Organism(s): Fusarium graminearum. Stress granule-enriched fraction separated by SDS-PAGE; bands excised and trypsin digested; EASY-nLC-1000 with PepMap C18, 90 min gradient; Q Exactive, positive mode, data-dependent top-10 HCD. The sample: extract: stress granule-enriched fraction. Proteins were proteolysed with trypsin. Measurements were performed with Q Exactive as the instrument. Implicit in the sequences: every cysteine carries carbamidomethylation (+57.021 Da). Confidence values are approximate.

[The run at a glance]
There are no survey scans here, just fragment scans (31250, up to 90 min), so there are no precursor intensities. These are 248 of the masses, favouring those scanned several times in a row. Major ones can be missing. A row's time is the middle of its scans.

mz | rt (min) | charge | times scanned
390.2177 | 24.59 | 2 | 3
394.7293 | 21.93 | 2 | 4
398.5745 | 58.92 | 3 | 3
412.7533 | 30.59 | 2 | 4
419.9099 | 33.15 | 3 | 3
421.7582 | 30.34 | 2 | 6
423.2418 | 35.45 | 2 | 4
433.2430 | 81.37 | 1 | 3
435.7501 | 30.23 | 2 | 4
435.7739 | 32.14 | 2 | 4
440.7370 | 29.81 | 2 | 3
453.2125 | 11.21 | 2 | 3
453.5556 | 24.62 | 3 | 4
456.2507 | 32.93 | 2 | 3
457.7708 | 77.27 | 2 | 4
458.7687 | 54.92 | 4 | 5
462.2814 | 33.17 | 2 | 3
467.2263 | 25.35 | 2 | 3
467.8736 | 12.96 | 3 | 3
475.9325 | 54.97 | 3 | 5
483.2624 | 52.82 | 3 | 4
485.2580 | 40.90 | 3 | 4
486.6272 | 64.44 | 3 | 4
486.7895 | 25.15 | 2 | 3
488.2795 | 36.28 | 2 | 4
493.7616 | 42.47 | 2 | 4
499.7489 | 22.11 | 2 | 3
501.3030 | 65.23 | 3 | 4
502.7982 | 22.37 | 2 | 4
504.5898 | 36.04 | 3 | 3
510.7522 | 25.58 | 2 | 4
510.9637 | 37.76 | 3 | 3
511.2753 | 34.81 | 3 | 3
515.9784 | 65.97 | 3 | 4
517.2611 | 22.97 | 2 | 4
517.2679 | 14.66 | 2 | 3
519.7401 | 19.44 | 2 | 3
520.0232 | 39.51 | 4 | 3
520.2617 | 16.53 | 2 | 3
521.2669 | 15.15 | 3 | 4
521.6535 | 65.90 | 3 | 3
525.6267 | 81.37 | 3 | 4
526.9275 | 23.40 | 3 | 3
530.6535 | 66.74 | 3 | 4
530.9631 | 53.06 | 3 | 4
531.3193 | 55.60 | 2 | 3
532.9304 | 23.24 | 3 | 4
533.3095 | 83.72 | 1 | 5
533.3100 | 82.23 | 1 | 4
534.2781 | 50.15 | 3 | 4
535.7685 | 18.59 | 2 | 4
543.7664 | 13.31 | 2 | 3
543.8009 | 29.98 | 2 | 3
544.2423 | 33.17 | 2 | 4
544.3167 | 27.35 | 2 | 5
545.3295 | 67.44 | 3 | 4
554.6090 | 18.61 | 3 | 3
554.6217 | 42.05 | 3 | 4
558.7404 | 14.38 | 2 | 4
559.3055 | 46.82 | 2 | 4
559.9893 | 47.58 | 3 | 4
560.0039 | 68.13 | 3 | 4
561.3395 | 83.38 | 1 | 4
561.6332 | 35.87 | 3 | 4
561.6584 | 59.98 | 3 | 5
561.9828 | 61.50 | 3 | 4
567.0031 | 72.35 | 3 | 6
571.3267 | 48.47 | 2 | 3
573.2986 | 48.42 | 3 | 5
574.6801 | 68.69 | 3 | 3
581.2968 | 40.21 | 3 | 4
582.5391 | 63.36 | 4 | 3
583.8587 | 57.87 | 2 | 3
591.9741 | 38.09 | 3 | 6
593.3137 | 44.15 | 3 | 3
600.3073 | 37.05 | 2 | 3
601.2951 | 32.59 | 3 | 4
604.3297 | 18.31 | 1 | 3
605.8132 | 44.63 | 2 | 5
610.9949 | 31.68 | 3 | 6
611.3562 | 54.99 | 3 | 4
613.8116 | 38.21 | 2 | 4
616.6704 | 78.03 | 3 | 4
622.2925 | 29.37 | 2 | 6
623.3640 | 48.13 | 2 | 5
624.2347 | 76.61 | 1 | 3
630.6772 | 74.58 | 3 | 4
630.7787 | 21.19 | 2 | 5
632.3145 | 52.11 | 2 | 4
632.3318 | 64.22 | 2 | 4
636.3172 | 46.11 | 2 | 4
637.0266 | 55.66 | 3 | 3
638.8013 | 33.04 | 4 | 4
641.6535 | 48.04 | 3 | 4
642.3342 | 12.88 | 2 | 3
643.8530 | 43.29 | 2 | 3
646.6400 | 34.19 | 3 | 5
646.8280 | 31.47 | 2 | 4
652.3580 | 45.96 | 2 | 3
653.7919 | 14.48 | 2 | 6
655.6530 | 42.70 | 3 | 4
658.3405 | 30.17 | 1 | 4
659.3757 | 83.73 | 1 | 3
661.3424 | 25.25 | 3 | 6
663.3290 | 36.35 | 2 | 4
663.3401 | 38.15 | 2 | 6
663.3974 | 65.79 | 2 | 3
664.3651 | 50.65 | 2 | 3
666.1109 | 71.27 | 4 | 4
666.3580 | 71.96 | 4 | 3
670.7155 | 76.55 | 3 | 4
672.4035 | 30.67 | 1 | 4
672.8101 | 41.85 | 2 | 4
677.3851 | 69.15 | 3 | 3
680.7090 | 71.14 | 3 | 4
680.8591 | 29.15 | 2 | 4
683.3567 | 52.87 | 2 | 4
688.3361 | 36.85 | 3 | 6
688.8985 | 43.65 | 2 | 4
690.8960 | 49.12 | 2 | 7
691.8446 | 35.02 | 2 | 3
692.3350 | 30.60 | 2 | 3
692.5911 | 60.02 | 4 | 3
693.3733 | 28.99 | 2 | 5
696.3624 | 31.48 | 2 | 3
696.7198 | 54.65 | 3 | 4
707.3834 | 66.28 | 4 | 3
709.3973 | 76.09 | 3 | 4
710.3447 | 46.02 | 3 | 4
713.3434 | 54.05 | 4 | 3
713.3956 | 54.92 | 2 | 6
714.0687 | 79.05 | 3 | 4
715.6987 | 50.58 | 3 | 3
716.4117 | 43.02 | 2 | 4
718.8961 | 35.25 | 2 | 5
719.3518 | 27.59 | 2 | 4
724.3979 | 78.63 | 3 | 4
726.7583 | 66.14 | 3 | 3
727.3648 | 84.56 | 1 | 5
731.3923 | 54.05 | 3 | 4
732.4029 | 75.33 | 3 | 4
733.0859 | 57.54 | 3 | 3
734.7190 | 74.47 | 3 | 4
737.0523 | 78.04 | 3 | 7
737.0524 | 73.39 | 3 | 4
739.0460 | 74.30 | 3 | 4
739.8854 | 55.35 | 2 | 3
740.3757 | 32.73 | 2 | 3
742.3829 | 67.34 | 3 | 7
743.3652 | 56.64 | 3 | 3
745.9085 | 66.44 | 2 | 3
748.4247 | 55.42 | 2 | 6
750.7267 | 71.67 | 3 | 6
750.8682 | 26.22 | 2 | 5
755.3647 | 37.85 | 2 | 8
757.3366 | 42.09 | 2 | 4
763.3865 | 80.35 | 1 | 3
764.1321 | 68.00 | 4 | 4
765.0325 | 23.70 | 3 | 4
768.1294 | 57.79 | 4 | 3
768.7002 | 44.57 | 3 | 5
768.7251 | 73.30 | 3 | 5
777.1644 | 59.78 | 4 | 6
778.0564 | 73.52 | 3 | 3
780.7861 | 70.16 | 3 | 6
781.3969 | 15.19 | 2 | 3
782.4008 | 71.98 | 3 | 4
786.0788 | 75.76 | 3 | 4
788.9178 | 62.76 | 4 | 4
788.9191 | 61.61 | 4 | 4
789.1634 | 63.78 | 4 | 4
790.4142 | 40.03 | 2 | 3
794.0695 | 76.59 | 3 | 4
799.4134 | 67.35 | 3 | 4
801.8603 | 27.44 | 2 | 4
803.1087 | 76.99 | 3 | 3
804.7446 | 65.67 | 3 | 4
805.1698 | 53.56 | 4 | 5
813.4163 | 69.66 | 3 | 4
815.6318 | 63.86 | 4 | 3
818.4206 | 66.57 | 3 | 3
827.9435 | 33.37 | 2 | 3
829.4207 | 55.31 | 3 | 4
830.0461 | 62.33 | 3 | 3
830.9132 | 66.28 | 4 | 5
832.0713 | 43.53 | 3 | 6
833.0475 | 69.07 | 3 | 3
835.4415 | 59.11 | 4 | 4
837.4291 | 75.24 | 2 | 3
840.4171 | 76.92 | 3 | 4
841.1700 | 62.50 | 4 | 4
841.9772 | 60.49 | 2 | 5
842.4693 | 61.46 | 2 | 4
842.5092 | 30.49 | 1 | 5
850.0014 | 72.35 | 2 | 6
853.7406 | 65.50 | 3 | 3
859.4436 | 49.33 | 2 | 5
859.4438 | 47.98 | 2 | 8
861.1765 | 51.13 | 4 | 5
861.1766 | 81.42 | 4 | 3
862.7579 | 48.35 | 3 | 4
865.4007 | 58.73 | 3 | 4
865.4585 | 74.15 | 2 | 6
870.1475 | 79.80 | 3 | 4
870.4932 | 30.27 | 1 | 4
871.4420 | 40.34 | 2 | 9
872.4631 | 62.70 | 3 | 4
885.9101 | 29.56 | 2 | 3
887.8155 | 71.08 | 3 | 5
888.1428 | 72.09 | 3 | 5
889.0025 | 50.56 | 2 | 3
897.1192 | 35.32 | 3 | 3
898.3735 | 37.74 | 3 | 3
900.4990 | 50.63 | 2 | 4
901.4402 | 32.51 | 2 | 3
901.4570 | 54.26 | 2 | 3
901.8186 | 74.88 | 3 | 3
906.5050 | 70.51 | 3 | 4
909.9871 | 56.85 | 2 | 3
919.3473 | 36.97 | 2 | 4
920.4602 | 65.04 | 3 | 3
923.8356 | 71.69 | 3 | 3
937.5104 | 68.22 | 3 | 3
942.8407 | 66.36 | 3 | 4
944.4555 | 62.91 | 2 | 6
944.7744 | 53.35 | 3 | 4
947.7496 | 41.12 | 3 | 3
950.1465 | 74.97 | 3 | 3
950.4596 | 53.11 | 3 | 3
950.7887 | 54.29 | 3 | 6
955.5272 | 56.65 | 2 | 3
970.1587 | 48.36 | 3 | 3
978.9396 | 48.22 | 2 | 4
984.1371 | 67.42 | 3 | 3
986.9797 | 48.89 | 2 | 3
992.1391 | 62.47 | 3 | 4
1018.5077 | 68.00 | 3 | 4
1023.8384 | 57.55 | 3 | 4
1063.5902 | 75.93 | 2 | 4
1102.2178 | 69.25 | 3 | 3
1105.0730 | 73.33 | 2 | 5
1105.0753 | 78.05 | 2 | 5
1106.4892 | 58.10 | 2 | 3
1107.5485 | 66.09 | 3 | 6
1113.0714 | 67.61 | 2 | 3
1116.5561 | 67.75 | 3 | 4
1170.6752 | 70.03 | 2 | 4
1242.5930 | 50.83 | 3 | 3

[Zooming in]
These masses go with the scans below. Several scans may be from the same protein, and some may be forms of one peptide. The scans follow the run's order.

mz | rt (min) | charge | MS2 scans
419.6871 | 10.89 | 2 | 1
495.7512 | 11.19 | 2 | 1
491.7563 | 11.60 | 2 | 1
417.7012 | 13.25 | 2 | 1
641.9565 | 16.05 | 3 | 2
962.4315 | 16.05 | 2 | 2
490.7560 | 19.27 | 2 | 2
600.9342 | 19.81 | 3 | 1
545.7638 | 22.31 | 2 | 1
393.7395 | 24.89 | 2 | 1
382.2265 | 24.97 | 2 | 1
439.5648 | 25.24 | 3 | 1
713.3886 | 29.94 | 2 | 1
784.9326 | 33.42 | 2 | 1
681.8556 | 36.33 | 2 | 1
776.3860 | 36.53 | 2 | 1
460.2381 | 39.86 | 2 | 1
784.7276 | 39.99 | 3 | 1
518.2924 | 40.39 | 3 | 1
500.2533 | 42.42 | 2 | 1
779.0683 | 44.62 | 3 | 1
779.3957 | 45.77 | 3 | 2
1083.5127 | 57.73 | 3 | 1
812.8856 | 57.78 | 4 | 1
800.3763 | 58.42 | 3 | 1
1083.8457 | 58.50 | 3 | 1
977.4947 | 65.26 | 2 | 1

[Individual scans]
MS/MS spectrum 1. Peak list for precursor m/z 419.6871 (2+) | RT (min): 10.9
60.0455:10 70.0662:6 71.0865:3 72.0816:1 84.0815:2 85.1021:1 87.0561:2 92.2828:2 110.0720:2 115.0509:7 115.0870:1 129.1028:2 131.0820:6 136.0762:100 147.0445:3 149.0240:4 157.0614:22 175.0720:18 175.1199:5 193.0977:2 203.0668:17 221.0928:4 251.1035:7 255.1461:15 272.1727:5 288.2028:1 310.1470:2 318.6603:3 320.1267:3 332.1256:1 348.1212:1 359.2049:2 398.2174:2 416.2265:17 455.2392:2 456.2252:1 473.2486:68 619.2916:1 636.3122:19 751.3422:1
Ions assigned:
175.1199	y1
272.1727	y2
359.2049	y3
416.2265	y4
473.2486	y5
636.3122	y6
318.6603	y6²⁺
751.3422	y7
203.0668	b2
255.1461	y2-NH3
398.2174	y4-H2O
455.2392	y5-H2O
456.2252	y5-NH3
619.2916	y6-NH3
310.1470	y6-NH3²⁺
348.1212	b3-H2O
60.0455	a1
175.0720	a2
87.0561	GG-CO internal
115.0509	GG internal
193.0977	YG-CO internal
221.0928	YG internal
70.0662	P immonium
136.0762	Y immonium
Assignment: SDYGGSPR
How sure: confident

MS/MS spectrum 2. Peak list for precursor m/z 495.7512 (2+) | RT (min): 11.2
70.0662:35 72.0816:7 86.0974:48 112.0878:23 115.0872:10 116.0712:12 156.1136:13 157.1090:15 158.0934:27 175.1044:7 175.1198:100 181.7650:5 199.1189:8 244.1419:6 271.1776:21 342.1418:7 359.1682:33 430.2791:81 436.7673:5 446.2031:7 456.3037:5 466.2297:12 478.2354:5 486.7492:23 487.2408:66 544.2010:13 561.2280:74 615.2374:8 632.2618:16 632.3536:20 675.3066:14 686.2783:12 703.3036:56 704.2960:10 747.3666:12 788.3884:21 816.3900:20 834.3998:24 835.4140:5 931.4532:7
Ions assigned:
175.1198	y1
430.2791	y4
747.3666	y7
834.3998	y8
244.1419	b2
359.1682	b3
446.2031	b4
561.2280	b5
632.2618	b6
703.3036	b7
816.3900	b8
157.1090	y1-H2O
158.0934	y1-NH3
271.1776	y2-NH3
342.1418	b3-NH3
544.2010	b5-NH3
615.2374	b6-NH3
686.2783	b7-NH3
675.3066	a7
788.3884	a8
486.7492	parent-H2O²⁺
487.2408	parent-NH3²⁺
86.0974	L/I immonium
112.0878	R-NH3 immonium
Assignment: RSDSDAALR
How sure: confident

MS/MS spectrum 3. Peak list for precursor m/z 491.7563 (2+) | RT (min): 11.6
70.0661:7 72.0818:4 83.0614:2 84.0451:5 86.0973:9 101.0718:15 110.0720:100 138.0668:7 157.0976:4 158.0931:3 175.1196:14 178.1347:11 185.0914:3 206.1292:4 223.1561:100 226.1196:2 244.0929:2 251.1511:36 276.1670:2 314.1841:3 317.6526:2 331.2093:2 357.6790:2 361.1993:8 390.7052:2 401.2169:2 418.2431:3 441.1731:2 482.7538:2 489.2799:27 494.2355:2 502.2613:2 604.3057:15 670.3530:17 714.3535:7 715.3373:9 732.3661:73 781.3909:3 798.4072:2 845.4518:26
Ions assigned:
175.1196	y1
331.2093	y3
418.2431	y4
489.2799	y5
604.3057	y6
732.3661	y7
845.4518	y8
251.1511	b2
494.2355	b4
158.0931	y1-NH3
314.1841	y3-NH3
401.2169	y4-NH3
714.3535	y7-H2O
715.3373	y7-NH3
357.6790	y7-H2O²⁺
361.1993	b3-H2O
317.6526	b6-H2O²⁺
223.1561	a2
482.7538	parent-H2O²⁺
157.0976	GV internal
244.0929	QD internal
72.0818	V immonium
84.0451	Q-NH3 immonium
86.0973	L/I immonium
101.0718	Q immonium
110.0720	H immonium
Assignment: HIQDASGVR
How sure: confident

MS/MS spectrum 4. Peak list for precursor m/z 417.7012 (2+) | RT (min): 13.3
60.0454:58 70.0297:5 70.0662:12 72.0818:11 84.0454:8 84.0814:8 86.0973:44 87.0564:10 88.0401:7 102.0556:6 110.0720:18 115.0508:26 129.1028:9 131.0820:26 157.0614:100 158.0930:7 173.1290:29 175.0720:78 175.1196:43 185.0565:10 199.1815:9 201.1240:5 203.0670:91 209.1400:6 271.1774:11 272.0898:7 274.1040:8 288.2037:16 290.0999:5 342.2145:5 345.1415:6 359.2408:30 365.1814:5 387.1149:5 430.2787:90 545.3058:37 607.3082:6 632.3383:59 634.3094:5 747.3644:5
Against scan 2, this peptide measures about 156.10 Da lighter. Shared peaks include that scan's y1, y4 and y7. Moved by the same mass: that scan's b3 to 203.0670 (b2 here), b4 to 290.0999 (b3 here).
Ions assigned:
175.1196	y1
288.2037	y2
359.2408	y3
430.2787	y4
545.3058	y5
632.3383	y6
747.3644	y7
203.0670	b2
290.0999	b3
158.0930	y1-NH3
271.1774	y2-NH3
342.2145	y3-NH3
365.1814	y7-H2O²⁺
185.0565	b2-H2O
272.0898	b3-H2O
387.1149	b4-H2O
60.0454	a1
175.0720	a2
274.1040	SDA internal
345.1415	SDAA internal
86.0973	L/I immonium
88.0401	D immonium
Assignment: SDSDAALR
How sure: confident

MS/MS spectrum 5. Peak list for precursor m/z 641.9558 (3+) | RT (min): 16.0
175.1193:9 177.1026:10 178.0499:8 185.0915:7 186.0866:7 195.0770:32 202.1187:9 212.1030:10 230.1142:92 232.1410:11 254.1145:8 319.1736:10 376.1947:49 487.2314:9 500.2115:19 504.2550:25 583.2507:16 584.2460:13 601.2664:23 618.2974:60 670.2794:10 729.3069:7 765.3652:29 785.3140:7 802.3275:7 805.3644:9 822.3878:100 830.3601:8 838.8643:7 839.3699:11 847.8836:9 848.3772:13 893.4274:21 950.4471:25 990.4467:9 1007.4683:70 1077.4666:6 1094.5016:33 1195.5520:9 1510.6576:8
Ions assigned:
175.1193	y1
232.1410	y2
319.1736	y3
376.1947	y4
504.2550	y5
618.2974	y6
765.3652	y7
822.3878	y8
893.4274	y9
950.4471	y10
1007.4683	y11
1094.5016	y12
1195.5520	y13
1510.6576	y17
847.8836	y19²⁺
230.1142	b2
830.3601	b9
487.2314	y5-NH3
601.2664	y6-NH3
805.3644	y8-NH3
990.4467	y11-NH3
1077.4666	y12-NH3
839.3699	y19-NH3²⁺
212.1030	b2-H2O
202.1187	a2
185.0915	PS internal
186.0866	QG internal
500.2115	PSSGGN internal
Assignment: TQPSSGGNTSGGAGFNQGSGR
How sure: confident

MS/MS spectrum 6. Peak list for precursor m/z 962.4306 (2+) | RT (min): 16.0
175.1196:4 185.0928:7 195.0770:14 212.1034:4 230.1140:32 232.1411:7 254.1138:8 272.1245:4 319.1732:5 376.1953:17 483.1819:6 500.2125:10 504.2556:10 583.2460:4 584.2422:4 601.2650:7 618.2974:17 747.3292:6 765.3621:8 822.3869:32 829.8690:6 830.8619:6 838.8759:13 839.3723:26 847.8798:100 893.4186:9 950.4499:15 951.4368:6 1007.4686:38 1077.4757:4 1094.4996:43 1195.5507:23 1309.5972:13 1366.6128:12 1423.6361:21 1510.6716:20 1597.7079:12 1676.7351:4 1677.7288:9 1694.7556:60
The same neutral mass as scan 5, in a different charge state and at about the same time. Shared peaks include scan 5's y8, y9, y10, y11, y12, y13, y17 and y19²⁺.
Ions assigned:
175.1196	y1
232.1411	y2
319.1732	y3
376.1953	y4
504.2556	y5
618.2974	y6
765.3621	y7
822.3869	y8
893.4186	y9
950.4499	y10
1007.4686	y11
1094.4996	y12
1195.5507	y13
1309.5972	y14
1366.6128	y15
1423.6361	y16
1510.6716	y17
1597.7079	y18
1694.7556	y19
847.8798	y19²⁺
230.1140	b2
601.2650	y6-NH3
1077.4757	y12-NH3
747.3292	y17-NH3²⁺
1676.7351	y19-H2O
1677.7288	y19-NH3
838.8759	y19-H2O²⁺
839.3723	y19-NH3²⁺
212.1034	b2-H2O
185.0928	PS internal
254.1138	PSS-H2O internal
272.1245	PSS internal
500.2125	PSSGGN internal
Assignment: TQPSSGGNTSGGAGFNQGSGR
How sure: confident

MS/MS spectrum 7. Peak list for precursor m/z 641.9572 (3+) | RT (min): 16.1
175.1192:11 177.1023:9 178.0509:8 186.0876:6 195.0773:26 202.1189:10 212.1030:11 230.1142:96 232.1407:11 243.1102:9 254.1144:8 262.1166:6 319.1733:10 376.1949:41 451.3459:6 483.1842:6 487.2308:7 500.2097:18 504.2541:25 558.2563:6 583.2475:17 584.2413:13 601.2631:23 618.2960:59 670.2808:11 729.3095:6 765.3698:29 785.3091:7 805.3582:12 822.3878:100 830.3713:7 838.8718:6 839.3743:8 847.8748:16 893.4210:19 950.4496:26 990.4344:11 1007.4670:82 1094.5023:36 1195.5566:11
The same neutral mass as scan 6, in a different charge state and at about the same time. Recurring here: that scan's y7, y8, y9, y10, y11, y12, y13 and y19²⁺.
Ions assigned:
175.1192	y1
232.1407	y2
319.1733	y3
376.1949	y4
504.2541	y5
618.2960	y6
765.3698	y7
822.3878	y8
893.4210	y9
950.4496	y10
1007.4670	y11
1094.5023	y12
1195.5566	y13
847.8748	y19²⁺
230.1142	b2
558.2563	b6
729.3095	b8
830.3713	b9
487.2308	y5-NH3
601.2631	y6-NH3
805.3582	y8-NH3
990.4344	y11-NH3
838.8718	y19-H2O²⁺
839.3743	y19-NH3²⁺
212.1030	b2-H2O
202.1189	a2
186.0876	QG internal
243.1102	NQ internal
500.2097	PSSGGN internal
Assignment: TQPSSGGNTSGGAGFNQGSGR
How sure: confident

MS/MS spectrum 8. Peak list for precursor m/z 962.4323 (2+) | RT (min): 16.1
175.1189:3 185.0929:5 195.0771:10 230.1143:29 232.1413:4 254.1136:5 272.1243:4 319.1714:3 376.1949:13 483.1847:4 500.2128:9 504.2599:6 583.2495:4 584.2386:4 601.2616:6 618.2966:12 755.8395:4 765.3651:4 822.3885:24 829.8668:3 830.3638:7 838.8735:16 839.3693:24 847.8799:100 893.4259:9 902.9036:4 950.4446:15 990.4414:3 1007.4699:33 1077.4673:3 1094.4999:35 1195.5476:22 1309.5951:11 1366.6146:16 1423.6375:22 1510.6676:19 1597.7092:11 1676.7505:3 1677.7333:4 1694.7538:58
The same neutral mass as scan 7, at another charge and at about the same time. Recurring here: that scan's y7, y8, y9, y10, y11, y12, y13 and y19²⁺.
Ions assigned:
175.1189	y1
232.1413	y2
319.1714	y3
376.1949	y4
618.2966	y6
765.3651	y7
822.3885	y8
893.4259	y9
950.4446	y10
1007.4699	y11
1094.4999	y12
1195.5476	y13
1309.5951	y14
1366.6146	y15
1423.6375	y16
1510.6676	y17
755.8395	y17²⁺
1597.7092	y18
1694.7538	y19
847.8799	y19²⁺
230.1143	b2
830.3638	b9
990.4414	y11-NH3
1077.4673	y12-NH3
1676.7505	y19-H2O
1677.7333	y19-NH3
838.8735	y19-H2O²⁺
839.3693	y19-NH3²⁺
902.9036	y20-H2O²⁺
185.0929	PS internal
254.1136	PSS-H2O internal
272.1243	PSS internal
500.2128	PSSGGN internal
Assignment: TQPSSGGNTSGGAGFNQGSGR
How sure: confident

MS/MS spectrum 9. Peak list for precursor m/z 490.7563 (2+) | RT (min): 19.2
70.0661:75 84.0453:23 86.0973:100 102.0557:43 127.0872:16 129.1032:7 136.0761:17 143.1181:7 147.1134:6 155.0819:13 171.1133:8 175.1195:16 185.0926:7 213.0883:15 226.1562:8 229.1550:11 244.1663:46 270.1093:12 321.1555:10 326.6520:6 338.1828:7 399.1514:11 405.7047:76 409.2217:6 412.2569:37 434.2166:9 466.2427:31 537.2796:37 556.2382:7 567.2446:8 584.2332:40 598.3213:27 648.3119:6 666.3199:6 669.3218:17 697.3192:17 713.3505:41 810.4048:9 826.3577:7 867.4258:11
Ions assigned:
147.1134	y1
244.1663	y2
412.2569	y4
598.3213	y6
713.3505	y7
810.4048	y8
405.7047	y8²⁺
867.4258	y9
434.2166	y9²⁺
171.1133	b2
129.1032	y1-H2O
226.1562	y2-H2O
143.1181	a2
127.0872	GP-CO internal
155.0819	GP internal
185.0926	PD-CO internal
213.0883	PD internal
270.1093	GPD internal
399.1514	PDGE internal
567.2446	PDGEPA internal
70.0661	P immonium
84.0453	E-H2O immonium
86.0973	L/I immonium
102.0557	E immonium
Assignment: LGPDGEPAPK
How sure: confident

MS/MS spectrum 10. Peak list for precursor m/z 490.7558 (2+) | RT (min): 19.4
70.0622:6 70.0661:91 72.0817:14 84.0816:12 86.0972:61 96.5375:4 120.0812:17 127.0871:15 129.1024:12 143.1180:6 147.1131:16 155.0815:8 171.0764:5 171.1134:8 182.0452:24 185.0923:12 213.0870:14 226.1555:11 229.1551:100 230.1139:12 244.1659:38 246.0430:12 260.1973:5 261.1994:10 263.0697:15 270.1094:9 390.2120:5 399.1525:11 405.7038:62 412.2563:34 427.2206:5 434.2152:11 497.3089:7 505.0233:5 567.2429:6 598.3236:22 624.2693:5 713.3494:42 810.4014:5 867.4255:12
Same precursor as scan 9 and at about the same time. The peaks in common include that scan's y2, y4, y6, y7, y8, y8²⁺, y9 and y9²⁺.
Ions assigned:
147.1131	y1
244.1659	y2
412.2563	y4
598.3236	y6
713.3494	y7
810.4014	y8
405.7038	y8²⁺
867.4255	y9
434.2152	y9²⁺
171.1134	b2
129.1024	y1-H2O
226.1555	y2-H2O
143.1180	a2
127.0871	GP-CO internal
155.0815	GP internal
185.0923	PD-CO internal
213.0870	PD internal
270.1094	GPD internal
399.1525	PDGE internal
567.2429	PDGEPA internal
70.0661	P immonium
84.0816	K-NH3 immonium
86.0972	L/I immonium
Assignment: LGPDGEPAPK
How sure: confident

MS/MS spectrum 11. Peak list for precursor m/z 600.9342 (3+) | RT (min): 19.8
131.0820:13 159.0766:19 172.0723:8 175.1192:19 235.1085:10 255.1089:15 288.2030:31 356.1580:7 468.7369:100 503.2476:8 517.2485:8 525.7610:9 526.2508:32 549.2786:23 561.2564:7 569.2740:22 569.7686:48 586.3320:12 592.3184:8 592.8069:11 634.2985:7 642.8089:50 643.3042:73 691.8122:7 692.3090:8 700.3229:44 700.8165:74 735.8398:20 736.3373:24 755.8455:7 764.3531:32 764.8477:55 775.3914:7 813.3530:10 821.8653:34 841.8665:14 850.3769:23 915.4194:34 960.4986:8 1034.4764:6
Ions assigned:
175.1192	y1
549.2786	y4
468.7369	y8²⁺
526.2508	y9²⁺
569.7686	y10²⁺
643.3042	y11²⁺
700.8165	y12²⁺
736.3373	y13²⁺
764.8477	y14²⁺
821.8653	y15²⁺
850.3769	y16²⁺
159.0766	b2
775.3914	y6-NH3
1034.4764	y9-NH3
517.2485	y9-H2O²⁺
561.2564	y10-NH3²⁺
634.2985	y11-H2O²⁺
691.8122	y12-H2O²⁺
692.3090	y12-NH3²⁺
755.8455	y14-H2O²⁺
813.3530	y15-NH3²⁺
841.8665	y16-NH3²⁺
255.1089	b3-H2O
131.0820	a2
172.0723	GN internal
235.1085	FS internal
Assignment: TGNGADFSN[+0.9840]GSSRPYNR
How sure: probable
Other possibilities: TGN[+0.9840]GADFSNGSSRPYNR (unlikely)
The peaks do not settle the modification site.

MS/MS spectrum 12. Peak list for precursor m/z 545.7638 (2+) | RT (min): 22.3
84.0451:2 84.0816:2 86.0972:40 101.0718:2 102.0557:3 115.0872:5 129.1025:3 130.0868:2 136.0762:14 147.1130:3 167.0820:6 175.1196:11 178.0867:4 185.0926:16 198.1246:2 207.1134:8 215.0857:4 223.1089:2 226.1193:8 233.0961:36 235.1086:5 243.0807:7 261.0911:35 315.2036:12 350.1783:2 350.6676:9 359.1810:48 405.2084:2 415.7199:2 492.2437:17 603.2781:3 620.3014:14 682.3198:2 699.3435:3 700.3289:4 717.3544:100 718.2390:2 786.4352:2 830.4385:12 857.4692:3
Ions assigned:
175.1196	y1
405.2084	y3
492.2437	y4
620.3014	y5
717.3544	y6
359.1810	y6²⁺
830.4385	y7
415.7199	y7²⁺
261.0911	b2
603.2781	y5-NH3
699.3435	y6-H2O
700.3289	y6-NH3
350.1783	y6-H2O²⁺
350.6676	y6-NH3²⁺
243.0807	b2-H2O
102.0557	a1
233.0961	a2
198.1246	PQ-CO internal
226.1193	PQ internal
84.0451	E-H2O immonium
86.0972	L/I immonium
101.0718	Q immonium
Assignment: EMLPQSTER
How sure: confident

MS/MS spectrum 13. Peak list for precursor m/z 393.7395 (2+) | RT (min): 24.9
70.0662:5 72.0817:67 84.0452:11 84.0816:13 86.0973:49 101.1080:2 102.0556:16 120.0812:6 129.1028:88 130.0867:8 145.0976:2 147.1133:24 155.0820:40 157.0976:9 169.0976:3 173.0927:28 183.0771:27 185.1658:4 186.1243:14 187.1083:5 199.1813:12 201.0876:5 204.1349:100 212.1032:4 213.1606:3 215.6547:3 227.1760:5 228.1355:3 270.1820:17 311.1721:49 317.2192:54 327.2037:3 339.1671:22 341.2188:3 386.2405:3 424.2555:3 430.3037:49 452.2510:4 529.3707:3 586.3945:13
Ions assigned:
147.1133	y1
204.1349	y2
317.2192	y3
430.3037	y4
215.6547	y4²⁺
529.3707	y5
586.3945	y6
201.0876	b2
129.1028	y1-H2O
130.0867	y1-NH3
186.1243	y2-H2O
187.1083	y2-NH3
183.0771	b2-H2O
339.1671	b4-H2O
452.2510	b5-H2O
102.0556	a1
173.0927	a2
157.0976	GV internal
185.1658	VI-CO internal
199.1813	II-CO internal
213.1606	VI internal
227.1760	II internal
228.1355	AGV internal
270.1820	GVI internal
341.2188	AGVI internal
72.0817	V immonium
84.0452	E-H2O immonium
84.0816	K-NH3 immonium
86.0973	L/I immonium
101.1080	K immonium
Assignment: EAGVIIGK
How sure: confident

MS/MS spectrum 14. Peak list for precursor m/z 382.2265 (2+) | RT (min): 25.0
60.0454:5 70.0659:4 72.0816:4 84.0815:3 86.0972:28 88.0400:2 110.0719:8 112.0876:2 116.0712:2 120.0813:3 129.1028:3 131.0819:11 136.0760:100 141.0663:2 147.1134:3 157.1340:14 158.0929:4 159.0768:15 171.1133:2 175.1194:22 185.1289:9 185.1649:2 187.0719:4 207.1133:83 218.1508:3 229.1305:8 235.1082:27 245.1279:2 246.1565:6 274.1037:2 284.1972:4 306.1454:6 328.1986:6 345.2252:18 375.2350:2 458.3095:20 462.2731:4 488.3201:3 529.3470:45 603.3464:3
Ions assigned:
175.1194	y1
246.1565	y2
345.2252	y3
458.3095	y4
529.3470	y5
235.1082	b2
306.1454	b3
158.0929	y1-NH3
229.1305	y2-NH3
328.1986	y3-NH3
207.1133	a2
157.1340	AI-CO internal
171.1133	VA internal
185.1289	AI internal
284.1972	AIV internal
72.0816	V immonium
86.0972	L/I immonium
112.0876	R-NH3 immonium
136.0760	Y immonium
Assignment: AYAIVAR
How sure: confident

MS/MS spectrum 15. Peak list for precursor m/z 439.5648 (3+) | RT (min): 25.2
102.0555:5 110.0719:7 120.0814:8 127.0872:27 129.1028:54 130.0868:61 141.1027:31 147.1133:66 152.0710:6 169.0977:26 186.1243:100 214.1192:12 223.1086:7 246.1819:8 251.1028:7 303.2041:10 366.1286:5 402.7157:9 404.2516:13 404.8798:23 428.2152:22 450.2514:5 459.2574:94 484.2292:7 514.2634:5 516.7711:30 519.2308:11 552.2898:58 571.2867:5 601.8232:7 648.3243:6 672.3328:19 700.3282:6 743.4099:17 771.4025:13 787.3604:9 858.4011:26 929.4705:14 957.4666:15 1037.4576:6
Ions assigned:
147.1133	y1
246.1819	y2
303.2041	y3
404.2516	y4
648.3243	y6
402.7157	y7²⁺
459.2574	y8²⁺
516.7711	y9²⁺
552.2898	y10²⁺
601.8232	y11²⁺
214.1192	b2
129.1028	y1-H2O
130.0868	y1-NH3
450.2514	y8-H2O²⁺
186.1243	a2
514.2634	LRDE internal
102.0555	E immonium
Assignment: NVADLRDETGVK
How sure: confident

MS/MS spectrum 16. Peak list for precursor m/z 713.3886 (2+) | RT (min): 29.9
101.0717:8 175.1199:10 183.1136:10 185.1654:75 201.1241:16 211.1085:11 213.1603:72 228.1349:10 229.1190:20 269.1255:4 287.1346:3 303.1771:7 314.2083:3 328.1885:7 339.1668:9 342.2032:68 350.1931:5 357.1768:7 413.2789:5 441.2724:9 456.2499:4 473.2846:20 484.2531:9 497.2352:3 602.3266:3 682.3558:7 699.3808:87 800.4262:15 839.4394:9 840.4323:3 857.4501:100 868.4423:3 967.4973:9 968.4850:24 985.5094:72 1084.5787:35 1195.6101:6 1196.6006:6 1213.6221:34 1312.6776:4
Ions assigned:
175.1199	y1
303.1771	y2
473.2846	y4
602.3266	y5
699.3808	y6
350.1931	y6²⁺
800.4262	y7
857.4501	y8
985.5094	y9
1084.5787	y10
1213.6221	y11
1312.6776	y12
213.1603	b2
342.2032	b3
441.2724	b4
682.3558	y6-NH3
839.4394	y8-H2O
967.4973	y9-H2O
968.4850	y9-NH3
484.2531	y9-H2O²⁺
1195.6101	y11-H2O
1196.6006	y11-NH3
185.1654	a2
314.2083	a3
413.2789	a4
201.1241	VE-CO internal
211.1085	VE-H2O internal
228.1349	VQ internal
229.1190	VE internal
269.1255	QGT-H2O internal
287.1346	QGT internal
328.1885	VEV internal
339.1668	EVQ-H2O internal
357.1768	EVQ internal
456.2499	VEVQ internal
101.0717	Q immonium
Assignment: IVEVQGTPEGIQR
How sure: confident

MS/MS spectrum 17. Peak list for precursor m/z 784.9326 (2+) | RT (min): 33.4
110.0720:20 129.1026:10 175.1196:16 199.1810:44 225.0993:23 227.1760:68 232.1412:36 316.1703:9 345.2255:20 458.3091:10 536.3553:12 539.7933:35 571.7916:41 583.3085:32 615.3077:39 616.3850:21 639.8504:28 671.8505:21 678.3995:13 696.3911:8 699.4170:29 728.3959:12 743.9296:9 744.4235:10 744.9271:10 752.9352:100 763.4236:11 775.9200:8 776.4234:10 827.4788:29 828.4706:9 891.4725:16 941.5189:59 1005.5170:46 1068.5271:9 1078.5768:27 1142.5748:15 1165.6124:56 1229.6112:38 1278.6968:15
Ions assigned:
175.1196	y1
232.1412	y2
345.2255	y3
458.3091	y4
616.3850	y6
891.4725	y8
1005.5170	y9
1142.5748	y10
571.7916	y10²⁺
1229.6112	y11
615.3077	y11²⁺
671.8505	y12²⁺
728.3959	y13²⁺
227.1760	b2
678.3995	b6
699.4170	y7-CH4SO
827.4788	y8-CH4SO
941.5189	y9-CH4SO
1078.5768	y10-CH4SO
539.7933	y10-CH4SO²⁺
1165.6124	y11-CH4SO
583.3085	y11-CH4SO²⁺
1278.6968	y12-CH4SO
639.8504	y12-CH4SO²⁺
696.3911	y13-CH4SO²⁺
199.1810	a2
752.9352	parent-CH4SO²⁺
776.4234	parent-NH3²⁺
225.0993	SH internal
110.0720	H immonium
Assignment: LLISHNQM[+15.9949]GTIIGR
How sure: confident

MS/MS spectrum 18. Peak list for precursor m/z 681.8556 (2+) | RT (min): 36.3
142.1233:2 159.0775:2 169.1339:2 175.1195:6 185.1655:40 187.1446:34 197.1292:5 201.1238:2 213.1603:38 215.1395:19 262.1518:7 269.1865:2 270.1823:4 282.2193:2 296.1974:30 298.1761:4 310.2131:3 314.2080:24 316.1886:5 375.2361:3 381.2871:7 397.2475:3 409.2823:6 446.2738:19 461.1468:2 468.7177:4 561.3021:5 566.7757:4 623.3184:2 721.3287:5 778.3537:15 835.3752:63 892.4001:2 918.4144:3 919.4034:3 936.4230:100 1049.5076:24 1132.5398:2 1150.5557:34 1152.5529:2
Ions assigned:
175.1195	y1
262.1518	y2
375.2361	y3
446.2738	y4
561.3021	y5
721.3287	y6
778.3537	y7
835.3752	y8
936.4230	y9
468.7177	y9²⁺
1049.5076	y10
1150.5557	y11
213.1603	b2
314.2080	b3
918.4144	y9-H2O
919.4034	y9-NH3
1132.5398	y11-H2O
566.7757	y11-H2O²⁺
623.3184	y12-H2O²⁺
296.1974	b3-H2O
409.2823	b4-H2O
185.1655	a2
159.0775	TG internal
187.1446	LT-CO internal
197.1292	LT-H2O internal
201.1238	IS internal
215.1395	LT internal
298.1761	TIT-H2O internal
316.1886	TIT internal
Assignment: VLTITGGCDAISR
How sure: confident

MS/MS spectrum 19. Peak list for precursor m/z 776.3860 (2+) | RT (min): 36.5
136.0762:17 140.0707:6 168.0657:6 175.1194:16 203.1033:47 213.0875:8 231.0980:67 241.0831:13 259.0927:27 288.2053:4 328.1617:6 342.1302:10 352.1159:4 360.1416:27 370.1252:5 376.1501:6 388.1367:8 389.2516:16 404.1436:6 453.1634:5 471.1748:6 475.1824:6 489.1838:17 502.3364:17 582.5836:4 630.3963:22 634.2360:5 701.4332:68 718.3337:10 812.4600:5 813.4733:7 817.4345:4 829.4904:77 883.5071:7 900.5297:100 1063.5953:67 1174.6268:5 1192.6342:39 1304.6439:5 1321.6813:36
Ions assigned:
175.1194	y1
288.2053	y2
389.2516	y3
502.3364	y4
630.3963	y5
701.4332	y6
829.4904	y7
900.5297	y8
1063.5953	y9
1192.6342	y10
1321.6813	y11
231.0980	b2
360.1416	b3
489.1838	b4
812.4600	y7-NH3
883.5071	y8-NH3
1174.6268	y10-H2O
1304.6439	y11-NH3
213.0875	b2-H2O
342.1302	b3-H2O
471.1748	b4-H2O
634.2360	b5-H2O
203.1033	a2
241.0831	EE-H2O internal
259.0927	EE internal
328.1617	QAQ internal
370.1252	EEE-H2O internal
388.1367	EEE internal
136.0762	Y immonium
Assignment: TEEEYAQAQLTLR
How sure: confident

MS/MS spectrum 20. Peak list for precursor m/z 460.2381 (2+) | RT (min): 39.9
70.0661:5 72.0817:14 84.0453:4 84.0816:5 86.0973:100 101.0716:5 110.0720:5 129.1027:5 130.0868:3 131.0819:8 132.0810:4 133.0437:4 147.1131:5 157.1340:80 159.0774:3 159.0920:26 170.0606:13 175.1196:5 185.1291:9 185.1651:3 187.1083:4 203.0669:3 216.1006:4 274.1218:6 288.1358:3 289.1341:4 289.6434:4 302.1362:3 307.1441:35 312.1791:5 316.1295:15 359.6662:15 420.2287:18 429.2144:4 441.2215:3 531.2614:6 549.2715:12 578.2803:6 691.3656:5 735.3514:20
Ions assigned:
147.1131	y1
307.1441	y2
420.2287	y3
549.2715	y4
735.3514	y5
185.1291	b2
129.1027	y1-H2O
130.0868	y1-NH3
289.1341	y2-H2O
531.2614	y4-H2O
359.6662	y5-NH3²⁺
157.1340	a2
274.1218	IC internal
288.1358	WE-CO internal
316.1295	WE internal
429.2144	IWE internal
84.0453	E-H2O immonium
84.0816	K-NH3 immonium
86.0973	L/I immonium
133.0437	C(cam) immonium
159.0920	W immonium
Assignment: AIWEICK
How sure: confident

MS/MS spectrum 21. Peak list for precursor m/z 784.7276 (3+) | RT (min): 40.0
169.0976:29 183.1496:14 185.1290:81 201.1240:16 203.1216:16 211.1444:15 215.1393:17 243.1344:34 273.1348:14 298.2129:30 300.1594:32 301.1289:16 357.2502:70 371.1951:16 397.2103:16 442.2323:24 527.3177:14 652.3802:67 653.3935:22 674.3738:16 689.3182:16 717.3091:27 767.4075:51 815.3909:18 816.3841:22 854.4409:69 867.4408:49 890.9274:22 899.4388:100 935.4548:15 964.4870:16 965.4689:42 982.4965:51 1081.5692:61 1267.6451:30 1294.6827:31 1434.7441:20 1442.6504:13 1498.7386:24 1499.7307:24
Ions assigned:
357.2502	y3
652.3802	y6
767.4075	y7
982.4965	y9
1081.5692	y10
1294.6827	y13
815.3909	y16²⁺
899.4388	y18²⁺
185.1290	b2
298.2129	b3
854.4409	b9
1498.7386	b16
964.4870	y9-H2O
965.4689	y9-NH3
1434.7441	y15-CH4SO
867.4408	y18-CH4SO²⁺
890.9274	y18-NH3²⁺
169.0976	AP internal
183.1496	PI-CO internal
211.1444	PI internal
215.1393	LE-CO internal
243.1344	LE internal
371.1951	LEGA internal
1499.7307	b16 isotope
Assignment: ALLEGAPAMGM[+15.9949]GGVVQSN[+0.9840]GTHPIK
How sure: probable
Other possibilities: ALLEGAPAM[+15.9949]GMGGVVQSN[+0.9840]GTHPIK (unlikely)
The peaks do not settle the modification site.

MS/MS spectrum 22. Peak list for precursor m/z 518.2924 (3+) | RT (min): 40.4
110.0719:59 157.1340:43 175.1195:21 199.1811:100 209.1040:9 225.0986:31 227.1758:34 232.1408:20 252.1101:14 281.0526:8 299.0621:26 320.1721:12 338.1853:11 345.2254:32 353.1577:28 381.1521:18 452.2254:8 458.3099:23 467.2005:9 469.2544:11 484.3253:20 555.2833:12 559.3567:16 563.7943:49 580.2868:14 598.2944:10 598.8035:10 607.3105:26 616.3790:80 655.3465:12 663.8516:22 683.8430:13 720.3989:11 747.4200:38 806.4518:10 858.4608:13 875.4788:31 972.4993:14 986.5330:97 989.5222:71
Compared with scan 17, this peptide measures about 16.00 Da lighter. Recurring here: scan 17's b2, y1, y2, y3, y4 and y6. Shifted by that mass, divided by the ion's charge: scan 17's y8 to 875.4788, y9 to 989.5222, y10²⁺ to 563.7943, y11²⁺ to 607.3105, y12²⁺ to 663.8516.
Ions assigned:
175.1195	y1
232.1408	y2
345.2254	y3
458.3099	y4
559.3567	y5
616.3790	y6
747.4200	y7
875.4788	y8
989.5222	y9
563.7943	y10²⁺
607.3105	y11²⁺
663.8516	y12²⁺
720.3989	y13²⁺
227.1758	b2
806.4518	b7
469.2544	b8²⁺
972.4993	y9-NH3
555.2833	y10-NH3²⁺
199.1811	a2
225.0986	SH internal
252.1101	HN internal
320.1721	ISH-H2O internal
338.1853	ISH internal
452.2254	ISHN internal
467.2005	SHNQ internal
110.0719	H immonium
Assignment: LLISHNQMGTIIGR
How sure: confident

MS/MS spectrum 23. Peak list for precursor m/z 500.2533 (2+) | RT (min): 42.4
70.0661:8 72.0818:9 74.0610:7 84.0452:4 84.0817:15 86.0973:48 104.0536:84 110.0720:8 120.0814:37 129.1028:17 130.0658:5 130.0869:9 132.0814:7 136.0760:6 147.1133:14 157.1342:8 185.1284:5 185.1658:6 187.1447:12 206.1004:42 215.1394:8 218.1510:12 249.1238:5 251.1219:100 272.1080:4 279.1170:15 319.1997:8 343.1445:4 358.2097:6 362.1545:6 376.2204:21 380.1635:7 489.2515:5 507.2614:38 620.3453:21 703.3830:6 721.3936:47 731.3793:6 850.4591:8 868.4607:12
Ions assigned:
147.1133	y1
218.1510	y2
319.1997	y3
376.2204	y4
507.2614	y5
620.3453	y6
721.3936	y7
868.4607	y8
279.1170	b2
380.1635	b3
129.1028	y1-H2O
130.0869	y1-NH3
358.2097	y4-H2O
489.2515	y5-H2O
703.3830	y7-H2O
850.4591	y8-H2O
362.1545	b3-H2O
251.1219	a2
187.1447	TI-CO internal
215.1394	TI internal
249.1238	FT internal
74.0610	T immonium
84.0817	K-NH3 immonium
86.0973	L/I immonium
104.0536	M immonium
120.0814	F immonium
Assignment: MFTIMGTAK
How sure: confident

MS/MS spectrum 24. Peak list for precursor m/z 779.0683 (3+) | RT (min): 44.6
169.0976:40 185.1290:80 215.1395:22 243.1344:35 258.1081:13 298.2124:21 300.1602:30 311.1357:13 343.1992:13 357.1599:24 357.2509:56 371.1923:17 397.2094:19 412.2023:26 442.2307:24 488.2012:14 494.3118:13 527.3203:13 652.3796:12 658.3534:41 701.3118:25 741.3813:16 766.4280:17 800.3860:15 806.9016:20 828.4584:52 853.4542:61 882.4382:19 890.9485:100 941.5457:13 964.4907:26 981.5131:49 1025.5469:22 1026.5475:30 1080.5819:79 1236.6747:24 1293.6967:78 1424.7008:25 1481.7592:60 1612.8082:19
Relative to scan 21, this peptide measures about 16.98 Da lighter. Recurring here: scan 21's b2, b3, y3 and y6. Moved by the same mass, divided by the ion's charge: that scan's y16²⁺ to 806.9016, y18²⁺ to 890.9485.
Ions assigned:
357.2509	y3
494.3118	y4
652.3796	y6
766.4280	y7
853.4542	y8
981.5131	y9
1080.5819	y10
1236.6747	y12
1293.6967	y13
1481.7592	y15
741.3813	y15²⁺
1612.8082	y16
806.9016	y16²⁺
890.9485	y18²⁺
185.1290	b2
298.2124	b3
964.4907	y9-NH3
882.4382	y18-NH3²⁺
169.0976	AP internal
215.1395	LE-CO internal
243.1344	LE internal
258.1081	EGA internal
357.1599	PAMG internal
371.1923	LEGA internal
488.2012	PAMGM internal
Assignment: ALLEGAPAMGMGGVVQSNGTHPIK
How sure: confident

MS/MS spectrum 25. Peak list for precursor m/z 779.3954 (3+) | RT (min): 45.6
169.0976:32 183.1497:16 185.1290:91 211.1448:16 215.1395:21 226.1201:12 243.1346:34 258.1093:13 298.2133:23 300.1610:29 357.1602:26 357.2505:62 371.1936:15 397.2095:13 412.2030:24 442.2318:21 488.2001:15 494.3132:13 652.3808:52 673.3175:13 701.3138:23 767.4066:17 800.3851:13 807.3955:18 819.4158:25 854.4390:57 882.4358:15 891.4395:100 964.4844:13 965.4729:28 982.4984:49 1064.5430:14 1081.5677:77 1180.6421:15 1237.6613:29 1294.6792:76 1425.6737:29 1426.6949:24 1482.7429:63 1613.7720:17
Relative to scan 24, the neutral mass is about 0.98 Da heavier. Shared peaks include scan 24's b2, b3, y3, y4 and y6. Shifted by that mass: scan 24's y7 to 767.4066, y9 to 982.4984, y10 to 1081.5677, y12 to 1237.6613, y13 to 1294.6792.
Ions assigned:
357.2505	y3
494.3132	y4
652.3808	y6
767.4066	y7
982.4984	y9
1081.5677	y10
1180.6421	y11
1237.6613	y12
1294.6792	y13
1613.7720	y16
807.3955	y16²⁺
891.4395	y18²⁺
185.1290	b2
298.2133	b3
854.4390	b9
1482.7429	b16
964.4844	y9-H2O
965.4729	y9-NH3
1064.5430	y10-NH3
882.4358	y18-H2O²⁺
169.0976	AP internal
183.1497	PI-CO internal
211.1448	PI internal
215.1395	LE-CO internal
226.1201	GAP internal
243.1346	LE internal
258.1093	EGA internal
357.1602	PAMG internal
371.1936	LEGA internal
488.2001	PAMGM internal
Assignment: ALLEGAPAMGMGGVVQSN[+0.9840]GTHPIK
How sure: confident

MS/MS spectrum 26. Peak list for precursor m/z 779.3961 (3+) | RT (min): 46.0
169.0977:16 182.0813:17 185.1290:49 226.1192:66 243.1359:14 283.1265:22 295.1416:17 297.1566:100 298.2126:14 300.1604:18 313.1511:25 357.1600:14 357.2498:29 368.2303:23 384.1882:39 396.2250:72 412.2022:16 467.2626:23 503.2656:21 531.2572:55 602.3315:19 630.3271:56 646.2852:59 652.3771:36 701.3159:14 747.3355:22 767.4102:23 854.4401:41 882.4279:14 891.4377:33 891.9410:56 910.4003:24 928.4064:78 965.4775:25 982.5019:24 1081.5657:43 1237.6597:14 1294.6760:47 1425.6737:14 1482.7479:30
Same precursor as scan 25 and at about the same time. The peaks in common include that scan's b16, y3, y7, y9, y10, y12, y13 and y18²⁺.
Ions assigned:
357.2498	y3
767.4102	y7
982.5019	y9
1081.5657	y10
1237.6597	y12
1294.6760	y13
891.4377	y18²⁺
185.1290	b2
298.2126	b3
854.4401	b9
1482.7479	b16
965.4775	y9-NH3
882.4279	y18-H2O²⁺
226.1192	GAP internal
297.1566	GAPA internal
357.1600	PAMG internal
891.9410	y18²⁺ isotope
Assignment: ALLEGAPAMGMGGVVQSN[+0.9840]GTHPIK
How sure: confident

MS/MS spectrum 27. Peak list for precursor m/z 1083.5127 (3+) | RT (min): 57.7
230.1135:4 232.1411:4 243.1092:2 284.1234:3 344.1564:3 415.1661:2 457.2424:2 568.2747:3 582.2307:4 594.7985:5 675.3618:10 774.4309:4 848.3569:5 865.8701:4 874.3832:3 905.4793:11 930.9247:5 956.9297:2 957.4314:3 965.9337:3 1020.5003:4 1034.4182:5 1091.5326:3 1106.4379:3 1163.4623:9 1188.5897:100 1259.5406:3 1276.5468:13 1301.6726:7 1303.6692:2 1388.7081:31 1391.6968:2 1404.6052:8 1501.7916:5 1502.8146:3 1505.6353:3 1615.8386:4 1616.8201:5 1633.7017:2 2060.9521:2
Ions assigned:
232.1411	y2
675.3618	y6
774.4309	y7
905.4793	y8
1020.5003	y9
1091.5326	y10
1188.5897	y11
594.7985	y11²⁺
1301.6726	y12
1388.7081	y13
1501.7916	y14
1615.8386	y15
848.3569	b8
1034.4182	b10
1163.4623	b11
582.2307	b11²⁺
1276.5468	b12
1404.6052	b13
1633.7017	b15
874.3832	b16²⁺
930.9247	b17²⁺
2060.9521	b19
865.8701	b16-NH3²⁺
965.9337	b18-NH3²⁺
230.1135	QT internal
243.1092	QN internal
284.1234	PAD internal
344.1564	TQN internal
415.1661	PADM internal
457.2424	TQNI internal
Assignment: GPPTHDENGEEIQTQNISIPADMVGCIIGR
How sure: confident

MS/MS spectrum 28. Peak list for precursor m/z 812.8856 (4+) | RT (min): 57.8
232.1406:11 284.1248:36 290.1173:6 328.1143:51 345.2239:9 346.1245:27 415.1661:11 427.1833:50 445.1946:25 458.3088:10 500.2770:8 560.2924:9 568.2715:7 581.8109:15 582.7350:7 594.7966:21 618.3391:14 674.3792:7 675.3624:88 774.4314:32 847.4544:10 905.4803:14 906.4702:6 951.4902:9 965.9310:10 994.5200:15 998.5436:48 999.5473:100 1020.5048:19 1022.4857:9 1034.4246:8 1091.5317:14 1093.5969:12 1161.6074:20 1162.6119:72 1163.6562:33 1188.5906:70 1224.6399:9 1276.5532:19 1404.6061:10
Same neutral mass as scan 27, at another charge and at about the same time. The peaks in common include that scan's y2, y6, y7, y8, y9, y10, y11 and y11²⁺.
Ions assigned:
232.1406	y2
345.2239	y3
458.3088	y4
618.3391	y5
675.3624	y6
774.4314	y7
905.4803	y8
1020.5048	y9
1091.5317	y10
1188.5906	y11
594.7966	y11²⁺
1034.4246	b10
1276.5532	b12
1404.6061	b13
965.9310	b18-NH3²⁺
1022.4857	b19-NH3²⁺
284.1248	PAD internal
415.1661	PADM internal
Assignment: GPPTHDENGEEIQTQNISIPADMVGCIIGR
How sure: probable

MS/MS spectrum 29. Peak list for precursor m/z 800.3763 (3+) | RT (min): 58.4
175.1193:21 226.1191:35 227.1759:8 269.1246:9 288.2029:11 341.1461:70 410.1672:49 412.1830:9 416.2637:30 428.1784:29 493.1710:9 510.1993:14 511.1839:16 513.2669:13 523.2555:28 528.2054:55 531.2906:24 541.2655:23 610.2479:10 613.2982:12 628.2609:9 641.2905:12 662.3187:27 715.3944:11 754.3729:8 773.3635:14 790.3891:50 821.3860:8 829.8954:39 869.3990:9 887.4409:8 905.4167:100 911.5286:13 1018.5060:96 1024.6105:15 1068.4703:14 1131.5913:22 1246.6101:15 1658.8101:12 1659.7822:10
Ions assigned:
175.1193	y1
288.2029	y2
416.2637	y3
531.2906	y4
790.3891	y6
905.4167	y7
1018.5060	y8
1131.5913	y9
1246.6101	y10
1658.8101	y15
829.8954	y15²⁺
628.2609	b6
773.3635	y6-NH3
821.3860	y15-NH3²⁺
610.2479	b6-H2O
226.1191	PQ internal
227.1759	IL internal
269.1246	PGN internal
341.1461	PQD internal
412.1830	APQD internal
428.1784	PQDS internal
528.2054	PGNGSD internal
541.2655	PQDSI internal
Assignment: [+42.0106]-SAPQDSIPGNGSDILDQMDQLR
How sure: confident

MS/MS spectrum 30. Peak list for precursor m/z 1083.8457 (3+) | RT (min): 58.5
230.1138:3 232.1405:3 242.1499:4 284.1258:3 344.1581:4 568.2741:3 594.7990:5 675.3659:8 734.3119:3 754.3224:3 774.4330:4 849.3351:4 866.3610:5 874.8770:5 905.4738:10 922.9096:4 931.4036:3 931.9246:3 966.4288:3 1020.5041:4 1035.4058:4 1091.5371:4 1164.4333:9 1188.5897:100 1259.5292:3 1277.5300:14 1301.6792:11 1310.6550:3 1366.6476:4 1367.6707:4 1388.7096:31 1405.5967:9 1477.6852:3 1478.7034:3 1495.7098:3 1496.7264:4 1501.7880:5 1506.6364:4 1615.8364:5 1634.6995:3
Relative to scan 27, the neutral mass is about 1.00 Da heavier. The peaks in common include scan 27's y9, y10, y11, y11²⁺, y12, y13, y14 and y15. Shifted by that mass, divided by the ion's charge: that scan's b10 to 1035.4058, b12 to 1277.5300, b13 to 1405.5967, b15 to 1634.6995, b16²⁺ to 874.8770.
Ions assigned:
232.1405	y2
675.3659	y6
774.4330	y7
905.4738	y8
1020.5041	y9
1091.5371	y10
1188.5897	y11
594.7990	y11²⁺
1301.6792	y12
1388.7096	y13
1501.7880	y14
1615.8364	y15
734.3119	b7
849.3351	b8
1035.4058	b10
1164.4333	b11
1277.5300	b12
1405.5967	b13
1506.6364	b14
1634.6995	b15
874.8770	b16²⁺
931.4036	b17²⁺
1259.5292	b12-H2O
866.3610	b16-NH3²⁺
922.9096	b17-NH3²⁺
966.4288	b18-NH3²⁺
230.1138	QT internal
242.1499	IQ internal
284.1258	PAD internal
344.1581	TQN internal
Assignment: GPPTHDEN[+0.9840]GEEIQTQNISIPADMVGCIIGR
How sure: confident

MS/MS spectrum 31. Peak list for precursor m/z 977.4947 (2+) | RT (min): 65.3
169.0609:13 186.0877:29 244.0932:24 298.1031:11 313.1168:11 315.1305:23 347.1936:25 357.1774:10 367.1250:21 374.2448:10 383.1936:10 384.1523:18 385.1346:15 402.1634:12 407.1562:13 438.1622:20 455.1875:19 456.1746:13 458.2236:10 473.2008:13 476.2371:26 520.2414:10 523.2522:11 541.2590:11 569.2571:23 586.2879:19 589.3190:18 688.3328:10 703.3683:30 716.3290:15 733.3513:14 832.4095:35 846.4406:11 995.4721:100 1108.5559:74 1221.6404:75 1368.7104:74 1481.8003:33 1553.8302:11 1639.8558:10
Ions assigned:
347.1936	y3
476.2371	y4
589.3190	y5
703.3683	y6
832.4095	y7
995.4721	y8
1108.5559	y9
1221.6404	y10
1368.7104	y11
1481.8003	y12
1639.8558	y14
186.0877	b2
315.1305	b3
402.1634	b4
473.2008	b5
586.2879	b6
733.3513	b7
846.4406	b8
458.2236	y4-H2O
169.0609	b2-NH3
298.1031	b3-NH3
384.1523	b4-H2O
385.1346	b4-NH3
455.1875	b5-H2O
456.1746	b5-NH3
569.2571	b6-NH3
716.3290	b7-NH3
244.0932	NE internal
357.1774	ENL internal
374.2448	LFL internal
407.1562	YEN internal
520.2414	LYEN internal
Assignment: ANESALFLLYENLEAEK
How sure: confident

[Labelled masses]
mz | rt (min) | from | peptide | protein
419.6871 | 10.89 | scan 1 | SDYGGSPR | K Homology domain-containing protein (A0A098DR47)
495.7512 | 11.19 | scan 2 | RSDSDAALR | K Homology domain-containing protein (A0A098DR47)
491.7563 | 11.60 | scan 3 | HIQDASGVR | K Homology domain-containing protein (A0A098DR47)
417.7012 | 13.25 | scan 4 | SDSDAALR | K Homology domain-containing protein (A0A098DR47)
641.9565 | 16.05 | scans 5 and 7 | TQPSSGGNTSGGAGFNQGSGR | K Homology domain-containing protein (A0A098DR47)
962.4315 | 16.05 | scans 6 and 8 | TQPSSGGNTSGGAGFNQGSGR | K Homology domain-containing protein (A0A098DR47)
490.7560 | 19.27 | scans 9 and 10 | LGPDGEPAPK | K Homology domain-containing protein (A0A098DR47)
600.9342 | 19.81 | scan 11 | TGNGADFSN[+0.9840]GSSRPYNR (site uncertain) | K Homology domain-containing protein (A0A098DR47)
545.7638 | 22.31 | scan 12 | EMLPQSTER | K Homology domain-containing protein (A0A098DR47)
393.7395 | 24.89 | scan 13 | EAGVIIGK | K Homology domain-containing protein (A0A098DR47)
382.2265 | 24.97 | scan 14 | AYAIVAR | K Homology domain-containing protein (A0A098DR47)
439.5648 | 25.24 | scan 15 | NVADLRDETGVK | K Homology domain-containing protein (A0A098DR47)
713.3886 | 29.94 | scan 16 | IVEVQGTPEGIQR | K Homology domain-containing protein (A0A098DR47)
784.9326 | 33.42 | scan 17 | LLISHNQM[+15.9949]GTIIGR | K Homology domain-containing protein (A0A098DR47)
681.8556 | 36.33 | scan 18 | VLTITGGCDAISR | K Homology domain-containing protein (A0A098DR47)
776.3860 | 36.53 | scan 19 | TEEEYAQAQLTLR | K Homology domain-containing protein (A0A098DR47)
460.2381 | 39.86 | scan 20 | AIWEICK | K Homology domain-containing protein (A0A098DR47)
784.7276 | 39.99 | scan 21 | ALLEGAPAMGM[+15.9949]GGVVQSN[+0.9840]GTHPIK (site uncertain) | K Homology domain-containing protein (A0A098DR47)
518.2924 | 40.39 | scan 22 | LLISHNQMGTIIGR | K Homology domain-containing protein (A0A098DR47)
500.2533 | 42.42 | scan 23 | MFTIMGTAK | K Homology domain-containing protein (A0A098DR47)
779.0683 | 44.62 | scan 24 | ALLEGAPAMGMGGVVQSNGTHPIK | K Homology domain-containing protein (A0A098DR47)
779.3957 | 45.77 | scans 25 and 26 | ALLEGAPAMGMGGVVQSN[+0.9840]GTHPIK | K Homology domain-containing protein (A0A098DR47)
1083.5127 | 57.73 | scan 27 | GPPTHDENGEEIQTQNISIPADMVGCIIGR | K Homology domain-containing protein (A0A098DR47)
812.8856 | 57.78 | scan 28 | GPPTHDENGEEIQTQNISIPADMVGCIIGR | K Homology domain-containing protein (A0A098DR47)
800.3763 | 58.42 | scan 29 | [+42.0106]-SAPQDSIPGNGSDILDQMDQLR | K Homology domain-containing protein (A0A098DR47)
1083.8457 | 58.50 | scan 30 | GPPTHDEN[+0.9840]GEEIQTQNISIPADMVGCIIGR | K Homology domain-containing protein (A0A098DR47)
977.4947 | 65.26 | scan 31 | ANESALFLLYENLEAEK | K Homology domain-containing protein (A0A098DR47)

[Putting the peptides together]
- Scans 1, 2, 3, 4, 5, 6, 7, 8, 9, 10, 11, 12, 13, 14, 15, 16, 17, 18, 19, 20, 21, 22, 23, 24, 25, 26, 27, 28, 29, 30 and 31: 21 peptides of K Homology domain-containing protein (FG06979.1, A0A098DR47, Gibberella zeae). These scans cover residues 80-101, 106-128, 135-142, 146-157, 171-228, 235-243, 249-277, 298-326, 330-385 and 415-440 of its 450 residues.